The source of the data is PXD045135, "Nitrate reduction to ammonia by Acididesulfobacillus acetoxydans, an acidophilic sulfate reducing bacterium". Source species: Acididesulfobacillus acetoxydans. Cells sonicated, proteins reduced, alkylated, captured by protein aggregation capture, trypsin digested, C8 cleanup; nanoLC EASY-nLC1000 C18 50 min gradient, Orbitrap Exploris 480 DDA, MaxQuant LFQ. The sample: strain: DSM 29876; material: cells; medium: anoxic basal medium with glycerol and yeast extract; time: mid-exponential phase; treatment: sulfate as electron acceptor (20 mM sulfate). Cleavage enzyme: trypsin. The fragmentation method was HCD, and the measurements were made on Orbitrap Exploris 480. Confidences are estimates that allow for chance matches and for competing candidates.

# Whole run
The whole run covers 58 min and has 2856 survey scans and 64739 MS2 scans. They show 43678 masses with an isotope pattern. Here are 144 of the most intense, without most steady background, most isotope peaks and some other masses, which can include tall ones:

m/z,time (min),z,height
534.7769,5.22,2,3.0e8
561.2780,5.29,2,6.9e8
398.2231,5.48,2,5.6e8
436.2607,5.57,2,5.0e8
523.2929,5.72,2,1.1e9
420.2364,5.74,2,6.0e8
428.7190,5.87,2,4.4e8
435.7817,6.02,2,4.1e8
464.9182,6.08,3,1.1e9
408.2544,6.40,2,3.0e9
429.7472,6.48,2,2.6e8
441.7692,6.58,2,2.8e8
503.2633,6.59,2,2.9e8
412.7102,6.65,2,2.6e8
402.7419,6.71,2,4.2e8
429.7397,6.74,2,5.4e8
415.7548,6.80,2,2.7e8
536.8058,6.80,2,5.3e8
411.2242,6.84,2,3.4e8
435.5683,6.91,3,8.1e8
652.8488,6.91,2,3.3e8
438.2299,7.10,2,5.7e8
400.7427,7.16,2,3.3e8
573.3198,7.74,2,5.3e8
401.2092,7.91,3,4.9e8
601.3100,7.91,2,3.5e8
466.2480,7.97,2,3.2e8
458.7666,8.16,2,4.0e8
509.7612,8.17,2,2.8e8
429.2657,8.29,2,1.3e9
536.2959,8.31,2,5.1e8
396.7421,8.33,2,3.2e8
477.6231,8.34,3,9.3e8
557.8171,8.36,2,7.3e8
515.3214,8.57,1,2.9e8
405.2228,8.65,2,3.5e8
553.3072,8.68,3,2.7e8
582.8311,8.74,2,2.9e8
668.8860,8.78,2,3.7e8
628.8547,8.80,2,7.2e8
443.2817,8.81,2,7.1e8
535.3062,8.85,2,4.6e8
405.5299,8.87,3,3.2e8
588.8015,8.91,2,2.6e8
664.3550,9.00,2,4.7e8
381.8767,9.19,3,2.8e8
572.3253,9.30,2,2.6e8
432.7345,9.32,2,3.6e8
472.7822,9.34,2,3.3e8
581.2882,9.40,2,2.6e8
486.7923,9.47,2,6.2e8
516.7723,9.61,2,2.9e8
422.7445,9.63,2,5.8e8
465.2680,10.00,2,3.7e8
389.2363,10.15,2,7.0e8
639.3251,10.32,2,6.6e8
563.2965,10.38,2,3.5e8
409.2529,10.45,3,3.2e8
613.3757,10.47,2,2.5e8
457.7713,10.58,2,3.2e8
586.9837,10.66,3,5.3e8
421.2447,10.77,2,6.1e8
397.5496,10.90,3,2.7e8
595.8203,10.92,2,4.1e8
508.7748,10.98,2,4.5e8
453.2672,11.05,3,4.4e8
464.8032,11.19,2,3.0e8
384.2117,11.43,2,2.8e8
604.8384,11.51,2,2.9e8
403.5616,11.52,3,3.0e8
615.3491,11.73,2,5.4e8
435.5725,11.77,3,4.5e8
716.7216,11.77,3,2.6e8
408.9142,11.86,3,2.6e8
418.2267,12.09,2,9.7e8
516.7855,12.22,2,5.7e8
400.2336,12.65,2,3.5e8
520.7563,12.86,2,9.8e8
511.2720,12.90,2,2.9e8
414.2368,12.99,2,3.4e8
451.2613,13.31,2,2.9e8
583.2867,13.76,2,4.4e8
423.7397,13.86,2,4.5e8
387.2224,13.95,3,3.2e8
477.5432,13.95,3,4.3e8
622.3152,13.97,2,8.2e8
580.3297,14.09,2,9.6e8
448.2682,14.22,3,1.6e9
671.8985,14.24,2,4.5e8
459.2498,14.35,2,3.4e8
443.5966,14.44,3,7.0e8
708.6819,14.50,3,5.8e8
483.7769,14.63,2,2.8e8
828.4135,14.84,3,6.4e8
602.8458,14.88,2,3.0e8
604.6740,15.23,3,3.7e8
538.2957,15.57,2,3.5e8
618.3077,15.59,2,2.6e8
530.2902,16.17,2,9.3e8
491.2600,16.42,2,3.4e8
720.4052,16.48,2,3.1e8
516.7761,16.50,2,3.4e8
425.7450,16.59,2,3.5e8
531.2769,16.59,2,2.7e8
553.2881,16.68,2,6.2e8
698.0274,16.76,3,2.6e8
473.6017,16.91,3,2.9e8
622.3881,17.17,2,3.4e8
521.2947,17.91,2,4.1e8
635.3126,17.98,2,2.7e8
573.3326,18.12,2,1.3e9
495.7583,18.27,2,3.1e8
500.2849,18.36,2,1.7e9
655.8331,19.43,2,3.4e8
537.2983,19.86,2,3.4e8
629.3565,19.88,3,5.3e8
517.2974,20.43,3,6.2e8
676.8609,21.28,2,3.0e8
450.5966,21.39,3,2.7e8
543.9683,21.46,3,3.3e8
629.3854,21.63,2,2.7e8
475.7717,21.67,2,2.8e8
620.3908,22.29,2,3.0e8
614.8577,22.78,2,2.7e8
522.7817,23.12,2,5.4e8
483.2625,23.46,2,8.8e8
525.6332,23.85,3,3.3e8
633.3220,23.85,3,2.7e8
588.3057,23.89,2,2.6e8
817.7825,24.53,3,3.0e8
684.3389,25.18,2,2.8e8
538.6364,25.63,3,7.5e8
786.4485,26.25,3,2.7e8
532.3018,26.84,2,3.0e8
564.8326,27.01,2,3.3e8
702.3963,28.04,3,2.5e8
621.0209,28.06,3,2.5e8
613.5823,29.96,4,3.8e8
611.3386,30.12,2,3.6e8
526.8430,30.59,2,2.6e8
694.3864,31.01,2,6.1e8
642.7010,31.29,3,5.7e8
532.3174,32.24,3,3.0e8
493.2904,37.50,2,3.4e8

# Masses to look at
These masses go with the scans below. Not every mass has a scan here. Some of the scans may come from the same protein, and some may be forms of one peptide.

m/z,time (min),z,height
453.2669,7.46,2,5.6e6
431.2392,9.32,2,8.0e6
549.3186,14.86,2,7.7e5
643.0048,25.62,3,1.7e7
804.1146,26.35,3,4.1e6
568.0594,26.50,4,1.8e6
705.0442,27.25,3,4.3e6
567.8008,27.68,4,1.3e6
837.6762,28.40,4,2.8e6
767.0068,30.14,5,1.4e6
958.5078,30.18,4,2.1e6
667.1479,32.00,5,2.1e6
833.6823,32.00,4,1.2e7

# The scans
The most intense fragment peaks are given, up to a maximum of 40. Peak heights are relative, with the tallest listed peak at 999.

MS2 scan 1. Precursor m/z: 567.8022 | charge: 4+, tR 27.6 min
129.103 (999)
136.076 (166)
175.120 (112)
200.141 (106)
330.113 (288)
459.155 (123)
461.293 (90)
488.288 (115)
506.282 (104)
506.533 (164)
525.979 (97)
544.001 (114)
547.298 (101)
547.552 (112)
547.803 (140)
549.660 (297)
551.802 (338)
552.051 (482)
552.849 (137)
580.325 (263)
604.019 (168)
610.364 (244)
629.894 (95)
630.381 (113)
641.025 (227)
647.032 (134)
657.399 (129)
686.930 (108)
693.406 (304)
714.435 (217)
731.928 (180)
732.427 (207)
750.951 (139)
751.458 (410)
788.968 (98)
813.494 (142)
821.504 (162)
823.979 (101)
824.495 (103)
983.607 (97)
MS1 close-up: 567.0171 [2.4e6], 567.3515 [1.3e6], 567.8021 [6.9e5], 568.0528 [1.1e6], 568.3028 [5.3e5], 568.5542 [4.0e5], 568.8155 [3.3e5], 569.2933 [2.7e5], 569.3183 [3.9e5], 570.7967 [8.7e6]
Proposed sequence: (pyro)-QAM(ox)EYAIDKDALVKLYNKR, 99%
Protein: Heme-binding protein A (DEACI_2838, A0A8S0Y3K4)
Assignments:
129.103 (999) "n/a"
136.076 (166) "imm Y"
175.120 (112) "y1"
200.141 (106) "n/a"
330.113 (288) "b3"
459.155 (123) "b4"
461.293 (90) "n/a"
488.288 (115) "y12+++"
506.282 (104) "n/a"
506.533 (164) "n/a"
525.979 (97) "y13+++"
544.001 (114) "n/a"
547.298 (101) "n/a"
547.552 (112) "n/a"
547.803 (140) "n/a"
549.660 (297) "y14+++"
551.802 (338) "precursor-CH4SO++++"
552.051 (482) "precursor-CH4SO++++ isotope"
552.849 (137) "y9++"
580.325 (263) "y4"
604.019 (168) "y15+++"
610.364 (244) "y10++"
629.894 (95) "n/a"
630.381 (113) "n/a"
641.025 (227) "n/a"
647.032 (134) "y16+++"
657.399 (129) "n/a"
686.930 (108) "n/a"
693.406 (304) "y5"
714.435 (217) "n/a"
731.928 (180) "y12++"
732.427 (207) "y12++ isotope"
750.951 (139) "n/a"
751.458 (410) "n/a"
788.968 (98) "n/a"
813.494 (142) "n/a"
821.504 (162) "y6"
823.979 (101) "y14++"
824.495 (103) "n/a"
983.607 (97) "n/a"

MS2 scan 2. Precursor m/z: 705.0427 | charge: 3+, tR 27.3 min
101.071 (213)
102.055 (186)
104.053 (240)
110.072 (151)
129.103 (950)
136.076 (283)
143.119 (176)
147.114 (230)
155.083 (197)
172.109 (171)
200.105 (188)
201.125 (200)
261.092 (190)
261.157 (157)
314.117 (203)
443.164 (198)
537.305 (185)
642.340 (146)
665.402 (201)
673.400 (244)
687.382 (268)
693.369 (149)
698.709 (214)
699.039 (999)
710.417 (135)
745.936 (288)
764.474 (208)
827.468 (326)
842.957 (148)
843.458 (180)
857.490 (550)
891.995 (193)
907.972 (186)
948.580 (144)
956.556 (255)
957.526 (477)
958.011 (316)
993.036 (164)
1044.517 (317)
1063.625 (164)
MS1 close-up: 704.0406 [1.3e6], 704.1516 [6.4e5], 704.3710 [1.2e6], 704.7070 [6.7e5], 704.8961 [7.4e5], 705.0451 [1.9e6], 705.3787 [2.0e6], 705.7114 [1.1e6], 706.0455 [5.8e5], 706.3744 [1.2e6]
Proposed sequence: QAMEYAIDKDALVKLYNK, 99%
Protein: Heme-binding protein A (DEACI_2838, A0A8S0Y3K4)
Assignments:
101.071 (213) "a1"
102.055 (186) "imm E"
104.053 (240) "imm M"
110.072 (151) "n/a"
129.103 (950) "y1-H2O"
136.076 (283) "imm Y"
143.119 (176) "n/a"
147.114 (230) "y1"
155.083 (197) "n/a"
172.109 (171) "a2"
200.105 (188) "b2"
201.125 (200) "n/a"
261.092 (190) "int(ME)"
261.157 (157) "y2"
314.117 (203) "b3-NH3"
443.164 (198) "b4-NH3"
537.305 (185) "y4"
642.340 (146) "n/a"
665.402 (201) "y5"
673.400 (244) "n/a"
687.382 (268) "n/a"
693.369 (149) "n/a"
698.709 (214) "n/a"
699.039 (999) "precursor-H2O+++"
710.417 (135) "y12++"
745.936 (288) "y13++"
764.474 (208) "y6"
827.468 (326) "y14++"
842.957 (148) "n/a"
843.458 (180) "n/a"
857.490 (550) "n/a"
891.995 (193) "y15++"
907.972 (186) "n/a"
948.580 (144) "y8"
956.556 (255) "n/a"
957.526 (477) "n/a"
958.011 (316) "n/a"
993.036 (164) "y17++"
1044.517 (317) "n/a"
1063.625 (164) "y9"

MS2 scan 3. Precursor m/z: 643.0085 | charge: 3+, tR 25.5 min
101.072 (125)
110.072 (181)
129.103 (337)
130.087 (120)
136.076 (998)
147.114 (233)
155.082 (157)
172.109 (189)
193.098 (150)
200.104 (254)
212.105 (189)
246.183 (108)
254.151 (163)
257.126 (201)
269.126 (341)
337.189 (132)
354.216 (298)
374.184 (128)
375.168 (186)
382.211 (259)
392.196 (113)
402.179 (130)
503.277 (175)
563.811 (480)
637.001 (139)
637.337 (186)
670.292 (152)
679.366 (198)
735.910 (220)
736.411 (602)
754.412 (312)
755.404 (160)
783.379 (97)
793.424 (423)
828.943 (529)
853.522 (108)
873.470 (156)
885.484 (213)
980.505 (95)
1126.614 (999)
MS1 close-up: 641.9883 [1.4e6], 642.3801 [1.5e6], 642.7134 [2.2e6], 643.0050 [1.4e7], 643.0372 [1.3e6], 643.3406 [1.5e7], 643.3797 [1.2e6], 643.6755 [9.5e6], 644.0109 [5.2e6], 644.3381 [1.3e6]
Proposed sequence: QAGYPNGLPGVHPMVYVK, 90%
Protein: Heme-binding protein A (DEACI_2838, A0A8S0Y3K4)
Assignments:
101.072 (125) "a1"
110.072 (181) "imm H"
129.103 (337) "y1-H2O"
130.087 (120) "y1-NH3"
136.076 (998) "imm Y"
147.114 (233) "y1"
155.082 (157) "int(PG)"
172.109 (189) "a2"
193.098 (150) "n/a"
200.104 (254) "b2"
212.105 (189) "int(PN)"
246.183 (108) "y2"
254.151 (163) "int(PGV)"
257.126 (201) "b3"
269.126 (341) "int(PNG)"
337.189 (132) "n/a"
354.216 (298) "n/a"
374.184 (128) "n/a"
375.168 (186) "int(YPN)"
382.211 (259) "int(PNGL)"
392.196 (113) "n/a"
402.179 (130) "b4-H2O"
503.277 (175) "n/a"
563.811 (480) "y10++"
637.001 (139) "precursor-H2O+++"
637.337 (186) "precursor-H2O+++ isotope"
670.292 (152) "b7-H2O"
679.366 (198) "n/a"
735.910 (220) "n/a"
736.411 (602) "y6"
754.412 (312) "y14++"
755.404 (160) "n/a"
783.379 (97) "b8-H2O"
793.424 (423) "n/a"
828.943 (529) "n/a"
853.522 (108) "n/a"
873.470 (156) "y7"
885.484 (213) "n/a"
980.505 (95) "n/a"
1126.614 (999) "y10"

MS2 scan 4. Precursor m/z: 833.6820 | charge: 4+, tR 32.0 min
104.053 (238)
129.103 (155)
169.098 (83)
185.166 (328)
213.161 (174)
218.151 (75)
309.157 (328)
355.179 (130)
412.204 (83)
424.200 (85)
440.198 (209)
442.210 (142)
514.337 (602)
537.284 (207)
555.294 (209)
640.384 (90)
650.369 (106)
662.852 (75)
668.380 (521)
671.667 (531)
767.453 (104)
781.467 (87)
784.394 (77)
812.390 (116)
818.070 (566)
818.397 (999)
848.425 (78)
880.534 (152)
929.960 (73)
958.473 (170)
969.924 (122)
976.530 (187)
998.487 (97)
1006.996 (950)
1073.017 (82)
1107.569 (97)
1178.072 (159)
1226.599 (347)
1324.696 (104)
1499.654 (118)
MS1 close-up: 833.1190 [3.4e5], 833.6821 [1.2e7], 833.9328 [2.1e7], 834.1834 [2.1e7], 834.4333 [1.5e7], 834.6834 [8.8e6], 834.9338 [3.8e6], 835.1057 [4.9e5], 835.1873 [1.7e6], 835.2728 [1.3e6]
Proposed sequence: IVPAWSILPPNMPGYQENPSGYKYDPAKAK, 90%
Protein: Heme-binding protein A (DEACI_2838, A0A8S0Y3K4)
Assignments:
104.053 (238) "imm M"
129.103 (155) "y1-H2O"
169.098 (83) "int(PA)"
185.166 (328) "a2"
213.161 (174) "b2"
218.151 (75) "y2"
309.157 (328) "int(PPN)"
355.179 (130) "int(PAW)"
412.204 (83) "n/a"
424.200 (85) "n/a"
440.198 (209) "int(PPNM)"
442.210 (142) "int(PAWS)"
514.337 (602) "y5"
537.284 (207) "n/a"
555.294 (209) "int(PAWSI)"
640.384 (90) "n/a"
650.369 (106) "n/a"
662.852 (75) "y12++"
668.380 (521) "int(PAWSIL)"
671.667 (531) "y18+++"
767.453 (104) "b7"
781.467 (87) "n/a"
784.394 (77) "y14++"
812.390 (116) "n/a"
818.070 (566) "y22+++"
818.397 (999) "y22+++ isotope"
848.425 (78) "y15++"
880.534 (152) "b8"
929.960 (73) "y16++"
958.473 (170) "y17++"
969.924 (122) "n/a"
976.530 (187) "n/a"
998.487 (97) "y18-NH3++"
1006.996 (950) "y18++"
1073.017 (82) "n/a"
1107.569 (97) "n/a"
1178.072 (159) "y21++"
1226.599 (347) "y22++"
1324.696 (104) "y12"
1499.654 (118) "n/a"

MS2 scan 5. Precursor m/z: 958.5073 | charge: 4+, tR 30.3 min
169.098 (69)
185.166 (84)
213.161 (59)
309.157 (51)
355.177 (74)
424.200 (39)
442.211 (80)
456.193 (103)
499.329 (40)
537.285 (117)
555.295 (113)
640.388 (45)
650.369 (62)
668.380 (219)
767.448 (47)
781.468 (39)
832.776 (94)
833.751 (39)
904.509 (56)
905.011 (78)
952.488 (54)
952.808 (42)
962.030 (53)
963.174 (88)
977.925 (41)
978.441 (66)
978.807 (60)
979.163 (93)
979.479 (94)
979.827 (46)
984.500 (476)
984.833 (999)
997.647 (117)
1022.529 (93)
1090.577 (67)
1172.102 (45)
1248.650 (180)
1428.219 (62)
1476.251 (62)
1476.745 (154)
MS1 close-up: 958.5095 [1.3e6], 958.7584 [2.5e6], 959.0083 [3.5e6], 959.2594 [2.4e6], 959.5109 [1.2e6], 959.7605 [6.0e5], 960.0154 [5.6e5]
Compared with scan 4, this peptide measures about 499.30 Da heavier. Shared peaks include scan 4's b2 and b7. Shifted by that mass, divided by the ion's charge: scan 4's y22++ to 1476.251 (y26++ here), y22+++ to 984.500 (y26+++ here).
Proposed sequence: IVPAWSILPPNM(ox)PGYQENPSGYKYDPAKAKELLK, 60%; else anything else, 40%
Protein: Heme-binding protein A (DEACI_2838, A0A8S0Y3K4), if the peptide is right
Assignments:
169.098 (69) "n/a"
185.166 (84) "a2"
213.161 (59) "b2"
309.157 (51) "int(PPN)"
355.177 (74) "int(PAW)"
424.200 (39) "n/a"
442.211 (80) "int(PAWS)"
456.193 (103) "int(PPNM(ox))"
499.329 (40) "y9++"
537.285 (117) "n/a"
555.295 (113) "int(PAWSI)"
640.388 (45) "n/a"
650.369 (62) "n/a"
668.380 (219) "int(PAWSIL)"
767.448 (47) "b7"
781.468 (39) "n/a"
832.776 (94) "y22+++"
833.751 (39) "n/a"
904.509 (56) "y16++"
905.011 (78) "y16++ isotope"
952.488 (54) "n/a"
952.808 (42) "n/a"
962.030 (53) "n/a"
963.174 (88) "n/a"
977.925 (41) "n/a"
978.441 (66) "n/a"
978.807 (60) "n/a"
979.163 (93) "n/a"
979.479 (94) "n/a"
979.827 (46) "n/a"
984.500 (476) "y26+++"
984.833 (999) "y26+++ isotope"
997.647 (117) "y9"
1022.529 (93) "n/a"
1090.577 (67) "n/a"
1172.102 (45) "n/a"
1248.650 (180) "y22++"
1428.219 (62) "n/a"
1476.251 (62) "y26++"
1476.745 (154) "y26++ isotope"

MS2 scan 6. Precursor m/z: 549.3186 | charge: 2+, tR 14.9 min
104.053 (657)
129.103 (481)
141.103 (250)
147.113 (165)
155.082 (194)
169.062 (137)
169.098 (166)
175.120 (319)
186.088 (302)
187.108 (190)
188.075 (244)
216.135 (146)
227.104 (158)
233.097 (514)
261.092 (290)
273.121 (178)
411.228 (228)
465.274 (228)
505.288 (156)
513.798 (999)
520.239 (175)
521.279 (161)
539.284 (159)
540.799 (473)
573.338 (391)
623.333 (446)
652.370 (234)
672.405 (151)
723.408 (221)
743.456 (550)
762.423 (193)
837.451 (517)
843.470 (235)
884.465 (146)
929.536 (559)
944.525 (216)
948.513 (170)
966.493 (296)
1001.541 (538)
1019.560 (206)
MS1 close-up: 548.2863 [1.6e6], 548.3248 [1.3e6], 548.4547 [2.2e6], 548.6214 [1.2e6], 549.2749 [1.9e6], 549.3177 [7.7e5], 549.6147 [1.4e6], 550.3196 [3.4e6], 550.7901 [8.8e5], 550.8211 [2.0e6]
Proposed sequence: APWNNKLVR, 99%
Protein: Heme-binding protein A (DEACI_2838, A0A8S0Y3K4)
Assignments:
104.053 (657) "n/a"
129.103 (481) "n/a"
141.103 (250) "a2"
147.113 (165) "n/a"
155.082 (194) "n/a"
169.062 (137) "n/a"
169.098 (166) "b2"
175.120 (319) "y1"
186.088 (302) "n/a"
187.108 (190) "n/a"
188.075 (244) "n/a"
216.135 (146) "n/a"
227.104 (158) "n/a"
233.097 (514) "n/a"
261.092 (290) "n/a"
273.121 (178) "n/a"
411.228 (228) "n/a"
465.274 (228) "y7++"
505.288 (156) "y8-NH3++"
513.798 (999) "y8++"
520.239 (175) "n/a"
521.279 (161) "n/a"
539.284 (159) "n/a"
540.799 (473) "precursor-NH3++"
573.338 (391) "n/a"
623.333 (446) "n/a"
652.370 (234) "n/a"
672.405 (151) "n/a"
723.408 (221) "n/a"
743.456 (550) "y6"
762.423 (193) "n/a"
837.451 (517) "n/a"
843.470 (235) "n/a"
884.465 (146) "n/a"
929.536 (559) "y7"
944.525 (216) "n/a"
948.513 (170) "n/a"
966.493 (296) "n/a"
1001.541 (538) "n/a"
1019.560 (206) "n/a"
Likely co-fragmented peptide: ANSQPEASVLQMDKK, 3+, precursor 549.28. Ions: y1 147.113, b2 186.088, b3 273.121, y4 521.279, y6 762.423, y9 1019.560

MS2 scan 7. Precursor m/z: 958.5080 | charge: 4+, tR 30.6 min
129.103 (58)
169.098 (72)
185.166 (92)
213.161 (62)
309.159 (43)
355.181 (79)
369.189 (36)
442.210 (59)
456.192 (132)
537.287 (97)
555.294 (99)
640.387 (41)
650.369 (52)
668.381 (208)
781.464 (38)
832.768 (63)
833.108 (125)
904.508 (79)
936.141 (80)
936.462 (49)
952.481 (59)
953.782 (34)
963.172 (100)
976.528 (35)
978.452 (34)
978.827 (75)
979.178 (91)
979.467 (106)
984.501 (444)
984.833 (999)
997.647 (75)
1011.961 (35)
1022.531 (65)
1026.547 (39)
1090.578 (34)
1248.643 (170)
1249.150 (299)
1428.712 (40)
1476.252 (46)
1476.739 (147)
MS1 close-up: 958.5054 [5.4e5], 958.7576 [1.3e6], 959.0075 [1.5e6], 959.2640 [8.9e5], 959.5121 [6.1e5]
Relative to scan 4, this peptide measures about 499.30 Da heavier. The peaks in common include scan 4's b2. Moved by the same mass, divided by the ion's charge: that scan's y22++ to 1476.252 (y26++ here), y22+++ to 984.501 (y26+++ here).
Proposed sequence: IVPAWSILPPNM(ox)PGYQENPSGYKYDPAKAKELLK, 60%; else anything else, 40%
Protein: Heme-binding protein A (DEACI_2838, A0A8S0Y3K4), if the peptide is right
Assignments:
129.103 (58) "y1-H2O"
169.098 (72) "n/a"
185.166 (92) "a2"
213.161 (62) "b2"
309.159 (43) "int(PPN)"
355.181 (79) "int(PAW)"
369.189 (36) "n/a"
442.210 (59) "int(PAWS)"
456.192 (132) "int(PPNM(ox))"
537.287 (97) "n/a"
555.294 (99) "int(PAWSI)"
640.387 (41) "n/a"
650.369 (52) "n/a"
668.381 (208) "int(PAWSIL)"
781.464 (38) "n/a"
832.768 (63) "y22+++"
833.108 (125) "y22+++ isotope"
904.508 (79) "y16++"
936.141 (80) "n/a"
936.462 (49) "n/a"
952.481 (59) "n/a"
953.782 (34) "n/a"
963.172 (100) "n/a"
976.528 (35) "n/a"
978.452 (34) "n/a"
978.827 (75) "n/a"
979.178 (91) "n/a"
979.467 (106) "n/a"
984.501 (444) "y26+++"
984.833 (999) "y26+++ isotope"
997.647 (75) "y9"
1011.961 (35) "n/a"
1022.531 (65) "n/a"
1026.547 (39) "n/a"
1090.578 (34) "n/a"
1248.643 (170) "y22++"
1249.150 (299) "y22++ isotope"
1428.712 (40) "n/a"
1476.252 (46) "y26++"
1476.739 (147) "n/a"

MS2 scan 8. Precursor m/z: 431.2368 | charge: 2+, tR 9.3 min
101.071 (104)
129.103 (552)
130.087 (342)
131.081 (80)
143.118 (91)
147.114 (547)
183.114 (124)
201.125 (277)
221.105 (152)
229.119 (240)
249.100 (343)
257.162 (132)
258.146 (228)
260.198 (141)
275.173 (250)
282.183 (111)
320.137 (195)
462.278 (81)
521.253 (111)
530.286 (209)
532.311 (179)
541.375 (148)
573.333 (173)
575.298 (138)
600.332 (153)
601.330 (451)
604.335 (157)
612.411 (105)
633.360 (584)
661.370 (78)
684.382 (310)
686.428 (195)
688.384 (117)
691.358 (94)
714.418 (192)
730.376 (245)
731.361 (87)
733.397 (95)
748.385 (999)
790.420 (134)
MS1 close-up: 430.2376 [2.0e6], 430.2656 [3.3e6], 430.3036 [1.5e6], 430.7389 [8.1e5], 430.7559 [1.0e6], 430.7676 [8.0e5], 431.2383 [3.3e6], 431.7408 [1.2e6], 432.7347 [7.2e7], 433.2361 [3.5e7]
Proposed sequence: ASVTDLQK, 90%
Protein: Heme-binding protein A (DEACI_2838, A0A8S0Y3K4)
Assignments:
101.071 (104) "imm Q"
129.103 (552) "y1-H2O"
130.087 (342) "y1-NH3"
131.081 (80) "a2"
143.118 (91) "n/a"
147.114 (547) "y1"
183.114 (124) "n/a"
201.125 (277) "n/a"
221.105 (152) "n/a"
229.119 (240) "n/a"
249.100 (343) "n/a"
257.162 (132) "y2-H2O"
258.146 (228) "b3"
260.198 (141) "n/a"
275.173 (250) "y2"
282.183 (111) "n/a"
320.137 (195) "n/a"
462.278 (81) "n/a"
521.253 (111) "n/a"
530.286 (209) "n/a"
532.311 (179) "n/a"
541.375 (148) "n/a"
573.333 (173) "n/a"
575.298 (138) "n/a"
600.332 (153) "n/a"
601.330 (451) "n/a"
604.335 (157) "y5"
612.411 (105) "n/a"
633.360 (584) "n/a"
661.370 (78) "n/a"
684.382 (310) "n/a"
686.428 (195) "n/a"
688.384 (117) "n/a"
691.358 (94) "n/a"
714.418 (192) "n/a"
730.376 (245) "n/a"
731.361 (87) "n/a"
733.397 (95) "n/a"
748.385 (999) "n/a"
790.420 (134) "n/a"

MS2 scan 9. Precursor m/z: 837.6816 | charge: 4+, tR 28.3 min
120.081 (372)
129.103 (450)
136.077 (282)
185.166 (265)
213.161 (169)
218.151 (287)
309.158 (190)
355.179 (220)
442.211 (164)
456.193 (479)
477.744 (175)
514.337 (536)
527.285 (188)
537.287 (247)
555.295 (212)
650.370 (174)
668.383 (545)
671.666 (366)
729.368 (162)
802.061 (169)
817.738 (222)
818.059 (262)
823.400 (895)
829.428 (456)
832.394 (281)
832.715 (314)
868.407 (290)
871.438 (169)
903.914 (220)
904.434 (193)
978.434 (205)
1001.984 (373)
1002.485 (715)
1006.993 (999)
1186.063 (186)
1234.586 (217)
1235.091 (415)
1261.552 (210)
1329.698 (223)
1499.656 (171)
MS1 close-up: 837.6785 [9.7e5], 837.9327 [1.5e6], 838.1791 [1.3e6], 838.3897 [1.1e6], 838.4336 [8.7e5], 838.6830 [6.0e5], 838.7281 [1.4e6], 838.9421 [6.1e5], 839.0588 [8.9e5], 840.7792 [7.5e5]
Relative to scan 4, the neutral mass is about 16.00 Da heavier. Recurring here: that scan's b2, y2, y5, y18++ and y18+++. Shifted by that mass, divided by the ion's charge: scan 4's y21++ to 1186.063, y22++ to 1234.586, y22+++ to 823.400.
Proposed sequence: IVPAWSILPPNM(ox)PGYQENPSGYKYDPAKAK, 60%; else anything else, 40%
Protein: Heme-binding protein A (DEACI_2838, A0A8S0Y3K4), if the peptide is right
Assignments:
120.081 (372) "n/a"
129.103 (450) "y1-H2O"
136.077 (282) "imm Y"
185.166 (265) "a2"
213.161 (169) "b2"
218.151 (287) "y2"
309.158 (190) "int(PPN)"
355.179 (220) "int(PAW)"
442.211 (164) "int(PAWS)"
456.193 (479) "int(PPNM(ox))"
477.744 (175) "n/a"
514.337 (536) "y5"
527.285 (188) "n/a"
537.287 (247) "n/a"
555.295 (212) "int(PAWSI)"
650.370 (174) "n/a"
668.383 (545) "int(PAWSIL)"
671.666 (366) "y18+++"
729.368 (162) "n/a"
802.061 (169) "n/a"
817.738 (222) "n/a"
818.059 (262) "n/a"
823.400 (895) "y22+++"
829.428 (456) "n/a"
832.394 (281) "n/a"
832.715 (314) "n/a"
868.407 (290) "n/a"
871.438 (169) "n/a"
903.914 (220) "n/a"
904.434 (193) "n/a"
978.434 (205) "n/a"
1001.984 (373) "n/a"
1002.485 (715) "n/a"
1006.993 (999) "y18++"
1186.063 (186) "y21++"
1234.586 (217) "y22++"
1235.091 (415) "y22++ isotope"
1261.552 (210) "n/a"
1329.698 (223) "n/a"
1499.656 (171) "n/a"

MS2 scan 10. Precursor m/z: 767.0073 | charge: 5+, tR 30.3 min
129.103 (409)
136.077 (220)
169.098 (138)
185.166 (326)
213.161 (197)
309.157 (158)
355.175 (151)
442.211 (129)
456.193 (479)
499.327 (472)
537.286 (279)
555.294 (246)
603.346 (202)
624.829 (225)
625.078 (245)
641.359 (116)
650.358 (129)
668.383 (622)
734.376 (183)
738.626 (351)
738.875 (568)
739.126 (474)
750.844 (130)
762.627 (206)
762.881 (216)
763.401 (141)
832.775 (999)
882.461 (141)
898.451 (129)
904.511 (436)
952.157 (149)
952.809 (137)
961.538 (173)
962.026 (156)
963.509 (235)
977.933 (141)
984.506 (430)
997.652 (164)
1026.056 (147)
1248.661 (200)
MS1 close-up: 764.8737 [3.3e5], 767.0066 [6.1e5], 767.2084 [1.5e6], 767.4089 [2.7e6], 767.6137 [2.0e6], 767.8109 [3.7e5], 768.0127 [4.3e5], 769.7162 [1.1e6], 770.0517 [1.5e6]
Proposed sequence: IVPAWSILPPNM(ox)PGYQENPSGYKYDPAKAKELLK, 60%; else anything else, 40%
Protein: Heme-binding protein A (DEACI_2838, A0A8S0Y3K4), if the peptide is right
Assignments:
129.103 (409) "y1-H2O"
136.077 (220) "imm Y"
169.098 (138) "int(PA)"
185.166 (326) "a2"
213.161 (197) "b2"
309.157 (158) "int(PPN)"
355.175 (151) "n/a"
442.211 (129) "int(PAWS)"
456.193 (479) "int(PPNM(ox))"
499.327 (472) "y9++"
537.286 (279) "n/a"
555.294 (246) "n/a"
603.346 (202) "y16+++"
624.829 (225) "n/a"
625.078 (245) "n/a"
641.359 (116) "y17+++"
650.358 (129) "n/a"
668.383 (622) "int(PAWSIL)"
734.376 (183) "n/a"
738.626 (351) "n/a"
738.875 (568) "n/a"
739.126 (474) "n/a"
750.844 (130) "n/a"
762.627 (206) "n/a"
762.881 (216) "n/a"
763.401 (141) "precursor-H2O^5"
832.775 (999) "y22+++"
882.461 (141) "n/a"
898.451 (129) "n/a"
904.511 (436) "y16++"
952.157 (149) "y25+++"
952.809 (137) "n/a"
961.538 (173) "y17++"
962.026 (156) "n/a"
963.509 (235) "n/a"
977.933 (141) "n/a"
984.506 (430) "y26+++"
997.652 (164) "y9"
1026.056 (147) "y18++"
1248.661 (200) "y22++"

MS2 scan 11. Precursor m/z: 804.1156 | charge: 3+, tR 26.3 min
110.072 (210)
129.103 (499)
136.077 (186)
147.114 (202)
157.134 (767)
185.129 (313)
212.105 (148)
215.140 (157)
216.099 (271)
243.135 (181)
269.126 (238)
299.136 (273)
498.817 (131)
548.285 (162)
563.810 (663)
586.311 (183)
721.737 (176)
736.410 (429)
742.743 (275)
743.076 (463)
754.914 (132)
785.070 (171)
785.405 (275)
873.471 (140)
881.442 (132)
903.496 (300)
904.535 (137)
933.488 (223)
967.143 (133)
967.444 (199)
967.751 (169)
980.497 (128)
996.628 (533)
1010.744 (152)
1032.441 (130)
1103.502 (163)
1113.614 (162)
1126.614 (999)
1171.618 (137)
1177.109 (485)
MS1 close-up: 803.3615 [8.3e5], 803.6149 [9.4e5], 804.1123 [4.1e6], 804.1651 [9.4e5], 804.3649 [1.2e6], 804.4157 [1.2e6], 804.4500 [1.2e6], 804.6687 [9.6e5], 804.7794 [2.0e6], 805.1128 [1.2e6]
Relative to scan 3, the neutral mass is about 483.32 Da heavier. Recurring here: scan 3's y1, y6, y7, y10 and y10++.
Proposed sequence: ELLKQAGYPNGLPGVHPMVYVK, 90%
Protein: Heme-binding protein A (DEACI_2838, A0A8S0Y3K4)
Assignments:
110.072 (210) "imm H"
129.103 (499) "y1-H2O"
136.077 (186) "imm Y"
147.114 (202) "y1"
157.134 (767) "n/a"
185.129 (313) "n/a"
212.105 (148) "n/a"
215.140 (157) "a2"
216.099 (271) "n/a"
243.135 (181) "b2"
269.126 (238) "int(PNG)"
299.136 (273) "n/a"
498.817 (131) "n/a"
548.285 (162) "n/a"
563.810 (663) "y10++"
586.311 (183) "b11++"
721.737 (176) "n/a"
736.410 (429) "y6"
742.743 (275) "n/a"
743.076 (463) "n/a"
754.914 (132) "n/a"
785.070 (171) "n/a"
785.405 (275) "n/a"
873.471 (140) "y7"
881.442 (132) "n/a"
903.496 (300) "b8"
904.535 (137) "n/a"
933.488 (223) "n/a"
967.143 (133) "n/a"
967.444 (199) "n/a"
967.751 (169) "n/a"
980.497 (128) "n/a"
996.628 (533) "n/a"
1010.744 (152) "n/a"
1032.441 (130) "n/a"
1103.502 (163) "n/a"
1113.614 (162) "n/a"
1126.614 (999) "y10"
1171.618 (137) "b11"
1177.109 (485) "n/a"

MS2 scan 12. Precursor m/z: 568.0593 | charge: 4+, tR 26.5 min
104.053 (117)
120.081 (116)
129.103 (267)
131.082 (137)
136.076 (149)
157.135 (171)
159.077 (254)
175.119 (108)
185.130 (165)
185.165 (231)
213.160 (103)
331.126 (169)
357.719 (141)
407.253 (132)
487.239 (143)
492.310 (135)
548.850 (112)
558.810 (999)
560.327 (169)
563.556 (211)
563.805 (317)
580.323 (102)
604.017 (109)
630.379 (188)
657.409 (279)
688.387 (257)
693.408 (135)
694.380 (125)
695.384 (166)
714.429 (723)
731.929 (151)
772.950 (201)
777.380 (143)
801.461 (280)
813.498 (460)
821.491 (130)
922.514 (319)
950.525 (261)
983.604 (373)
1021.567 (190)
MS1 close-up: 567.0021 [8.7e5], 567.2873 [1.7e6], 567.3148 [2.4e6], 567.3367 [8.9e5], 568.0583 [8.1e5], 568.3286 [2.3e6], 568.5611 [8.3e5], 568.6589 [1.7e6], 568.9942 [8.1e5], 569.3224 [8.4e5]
Against scan 1, the neutral mass is about 1.03 Da heavier. The peaks in common include that scan's y1, y4, y5, y6, y12++ and y15+++.
Proposed sequence: QAMEYAIDKDALVKLYNKR, 90%
Protein: Heme-binding protein A (DEACI_2838, A0A8S0Y3K4)
Assignments:
104.053 (117) "imm M"
120.081 (116) "n/a"
129.103 (267) "n/a"
131.082 (137) "n/a"
136.076 (149) "imm Y"
157.135 (171) "n/a"
159.077 (254) "n/a"
175.119 (108) "y1"
185.130 (165) "n/a"
185.165 (231) "n/a"
213.160 (103) "n/a"
331.126 (169) "n/a"
357.719 (141) "n/a"
407.253 (132) "y10+++"
487.239 (143) "n/a"
492.310 (135) "n/a"
548.850 (112) "n/a"
558.810 (999) "n/a"
560.327 (169) "n/a"
563.556 (211) "precursor-H2O++++"
563.805 (317) "precursor-NH3++++"
580.323 (102) "y4"
604.017 (109) "y15+++"
630.379 (188) "n/a"
657.409 (279) "n/a"
688.387 (257) "n/a"
693.408 (135) "y5"
694.380 (125) "n/a"
695.384 (166) "n/a"
714.429 (723) "n/a"
731.929 (151) "y12++"
772.950 (201) "n/a"
777.380 (143) "n/a"
801.461 (280) "n/a"
813.498 (460) "n/a"
821.491 (130) "y6"
922.514 (319) "n/a"
950.525 (261) "n/a"
983.604 (373) "n/a"
1021.567 (190) "n/a"
Likely co-fragmented peptide: TGGDIYIGIVGPVRTGK, 3+, precursor 568.32. Ions: b2 159.077, b4 331.126, y6 657.409, y7 714.429, b8 777.380, y8 813.498, y10 983.604

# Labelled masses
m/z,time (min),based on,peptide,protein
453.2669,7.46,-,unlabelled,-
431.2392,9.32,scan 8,ASVTDLQK,Heme-binding protein A (A0A8S0Y3K4)
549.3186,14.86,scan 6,APWNNKLVR,Heme-binding protein A (A0A8S0Y3K4)
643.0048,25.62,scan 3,QAGYPNGLPGVHPMVYVK,Heme-binding protein A (A0A8S0Y3K4)
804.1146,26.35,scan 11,ELLKQAGYPNGLPGVHPMVYVK,Heme-binding protein A (A0A8S0Y3K4)
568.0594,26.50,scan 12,QAMEYAIDKDALVKLYNKR,Heme-binding protein A (A0A8S0Y3K4)
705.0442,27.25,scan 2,QAMEYAIDKDALVKLYNK,Heme-binding protein A (A0A8S0Y3K4)
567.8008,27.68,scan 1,(pyro)-QAM(ox)EYAIDKDALVKLYNKR,Heme-binding protein A (A0A8S0Y3K4)
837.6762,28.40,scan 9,IVPAWSILPPNM(ox)PGYQENPSGYKYDPAKAK (uncertain),"Heme-binding protein A (A0A8S0Y3K4), if the peptide is right"
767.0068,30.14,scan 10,IVPAWSILPPNM(ox)PGYQENPSGYKYDPAKAKELLK (uncertain),"Heme-binding protein A (A0A8S0Y3K4), if the peptide is right"
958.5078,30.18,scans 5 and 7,IVPAWSILPPNM(ox)PGYQENPSGYKYDPAKAKELLK (uncertain),"Heme-binding protein A (A0A8S0Y3K4), if the peptide is right"
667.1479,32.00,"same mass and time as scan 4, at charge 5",IVPAWSILPPNMPGYQENPSGYKYDPAKAK,Heme-binding protein A (A0A8S0Y3K4)
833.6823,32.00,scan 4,IVPAWSILPPNMPGYQENPSGYKYDPAKAK,Heme-binding protein A (A0A8S0Y3K4)

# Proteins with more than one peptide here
- Scans 1, 2, 3, 4, 6, 8, 11 and 12: 7 peptides of Heme-binding protein A (DEACI_2838, A0A8S0Y3K4). These scans cover residues 325-404 and 493-500 of its 564 residues. Scans 5, 7, 9 and 10 may belong here too.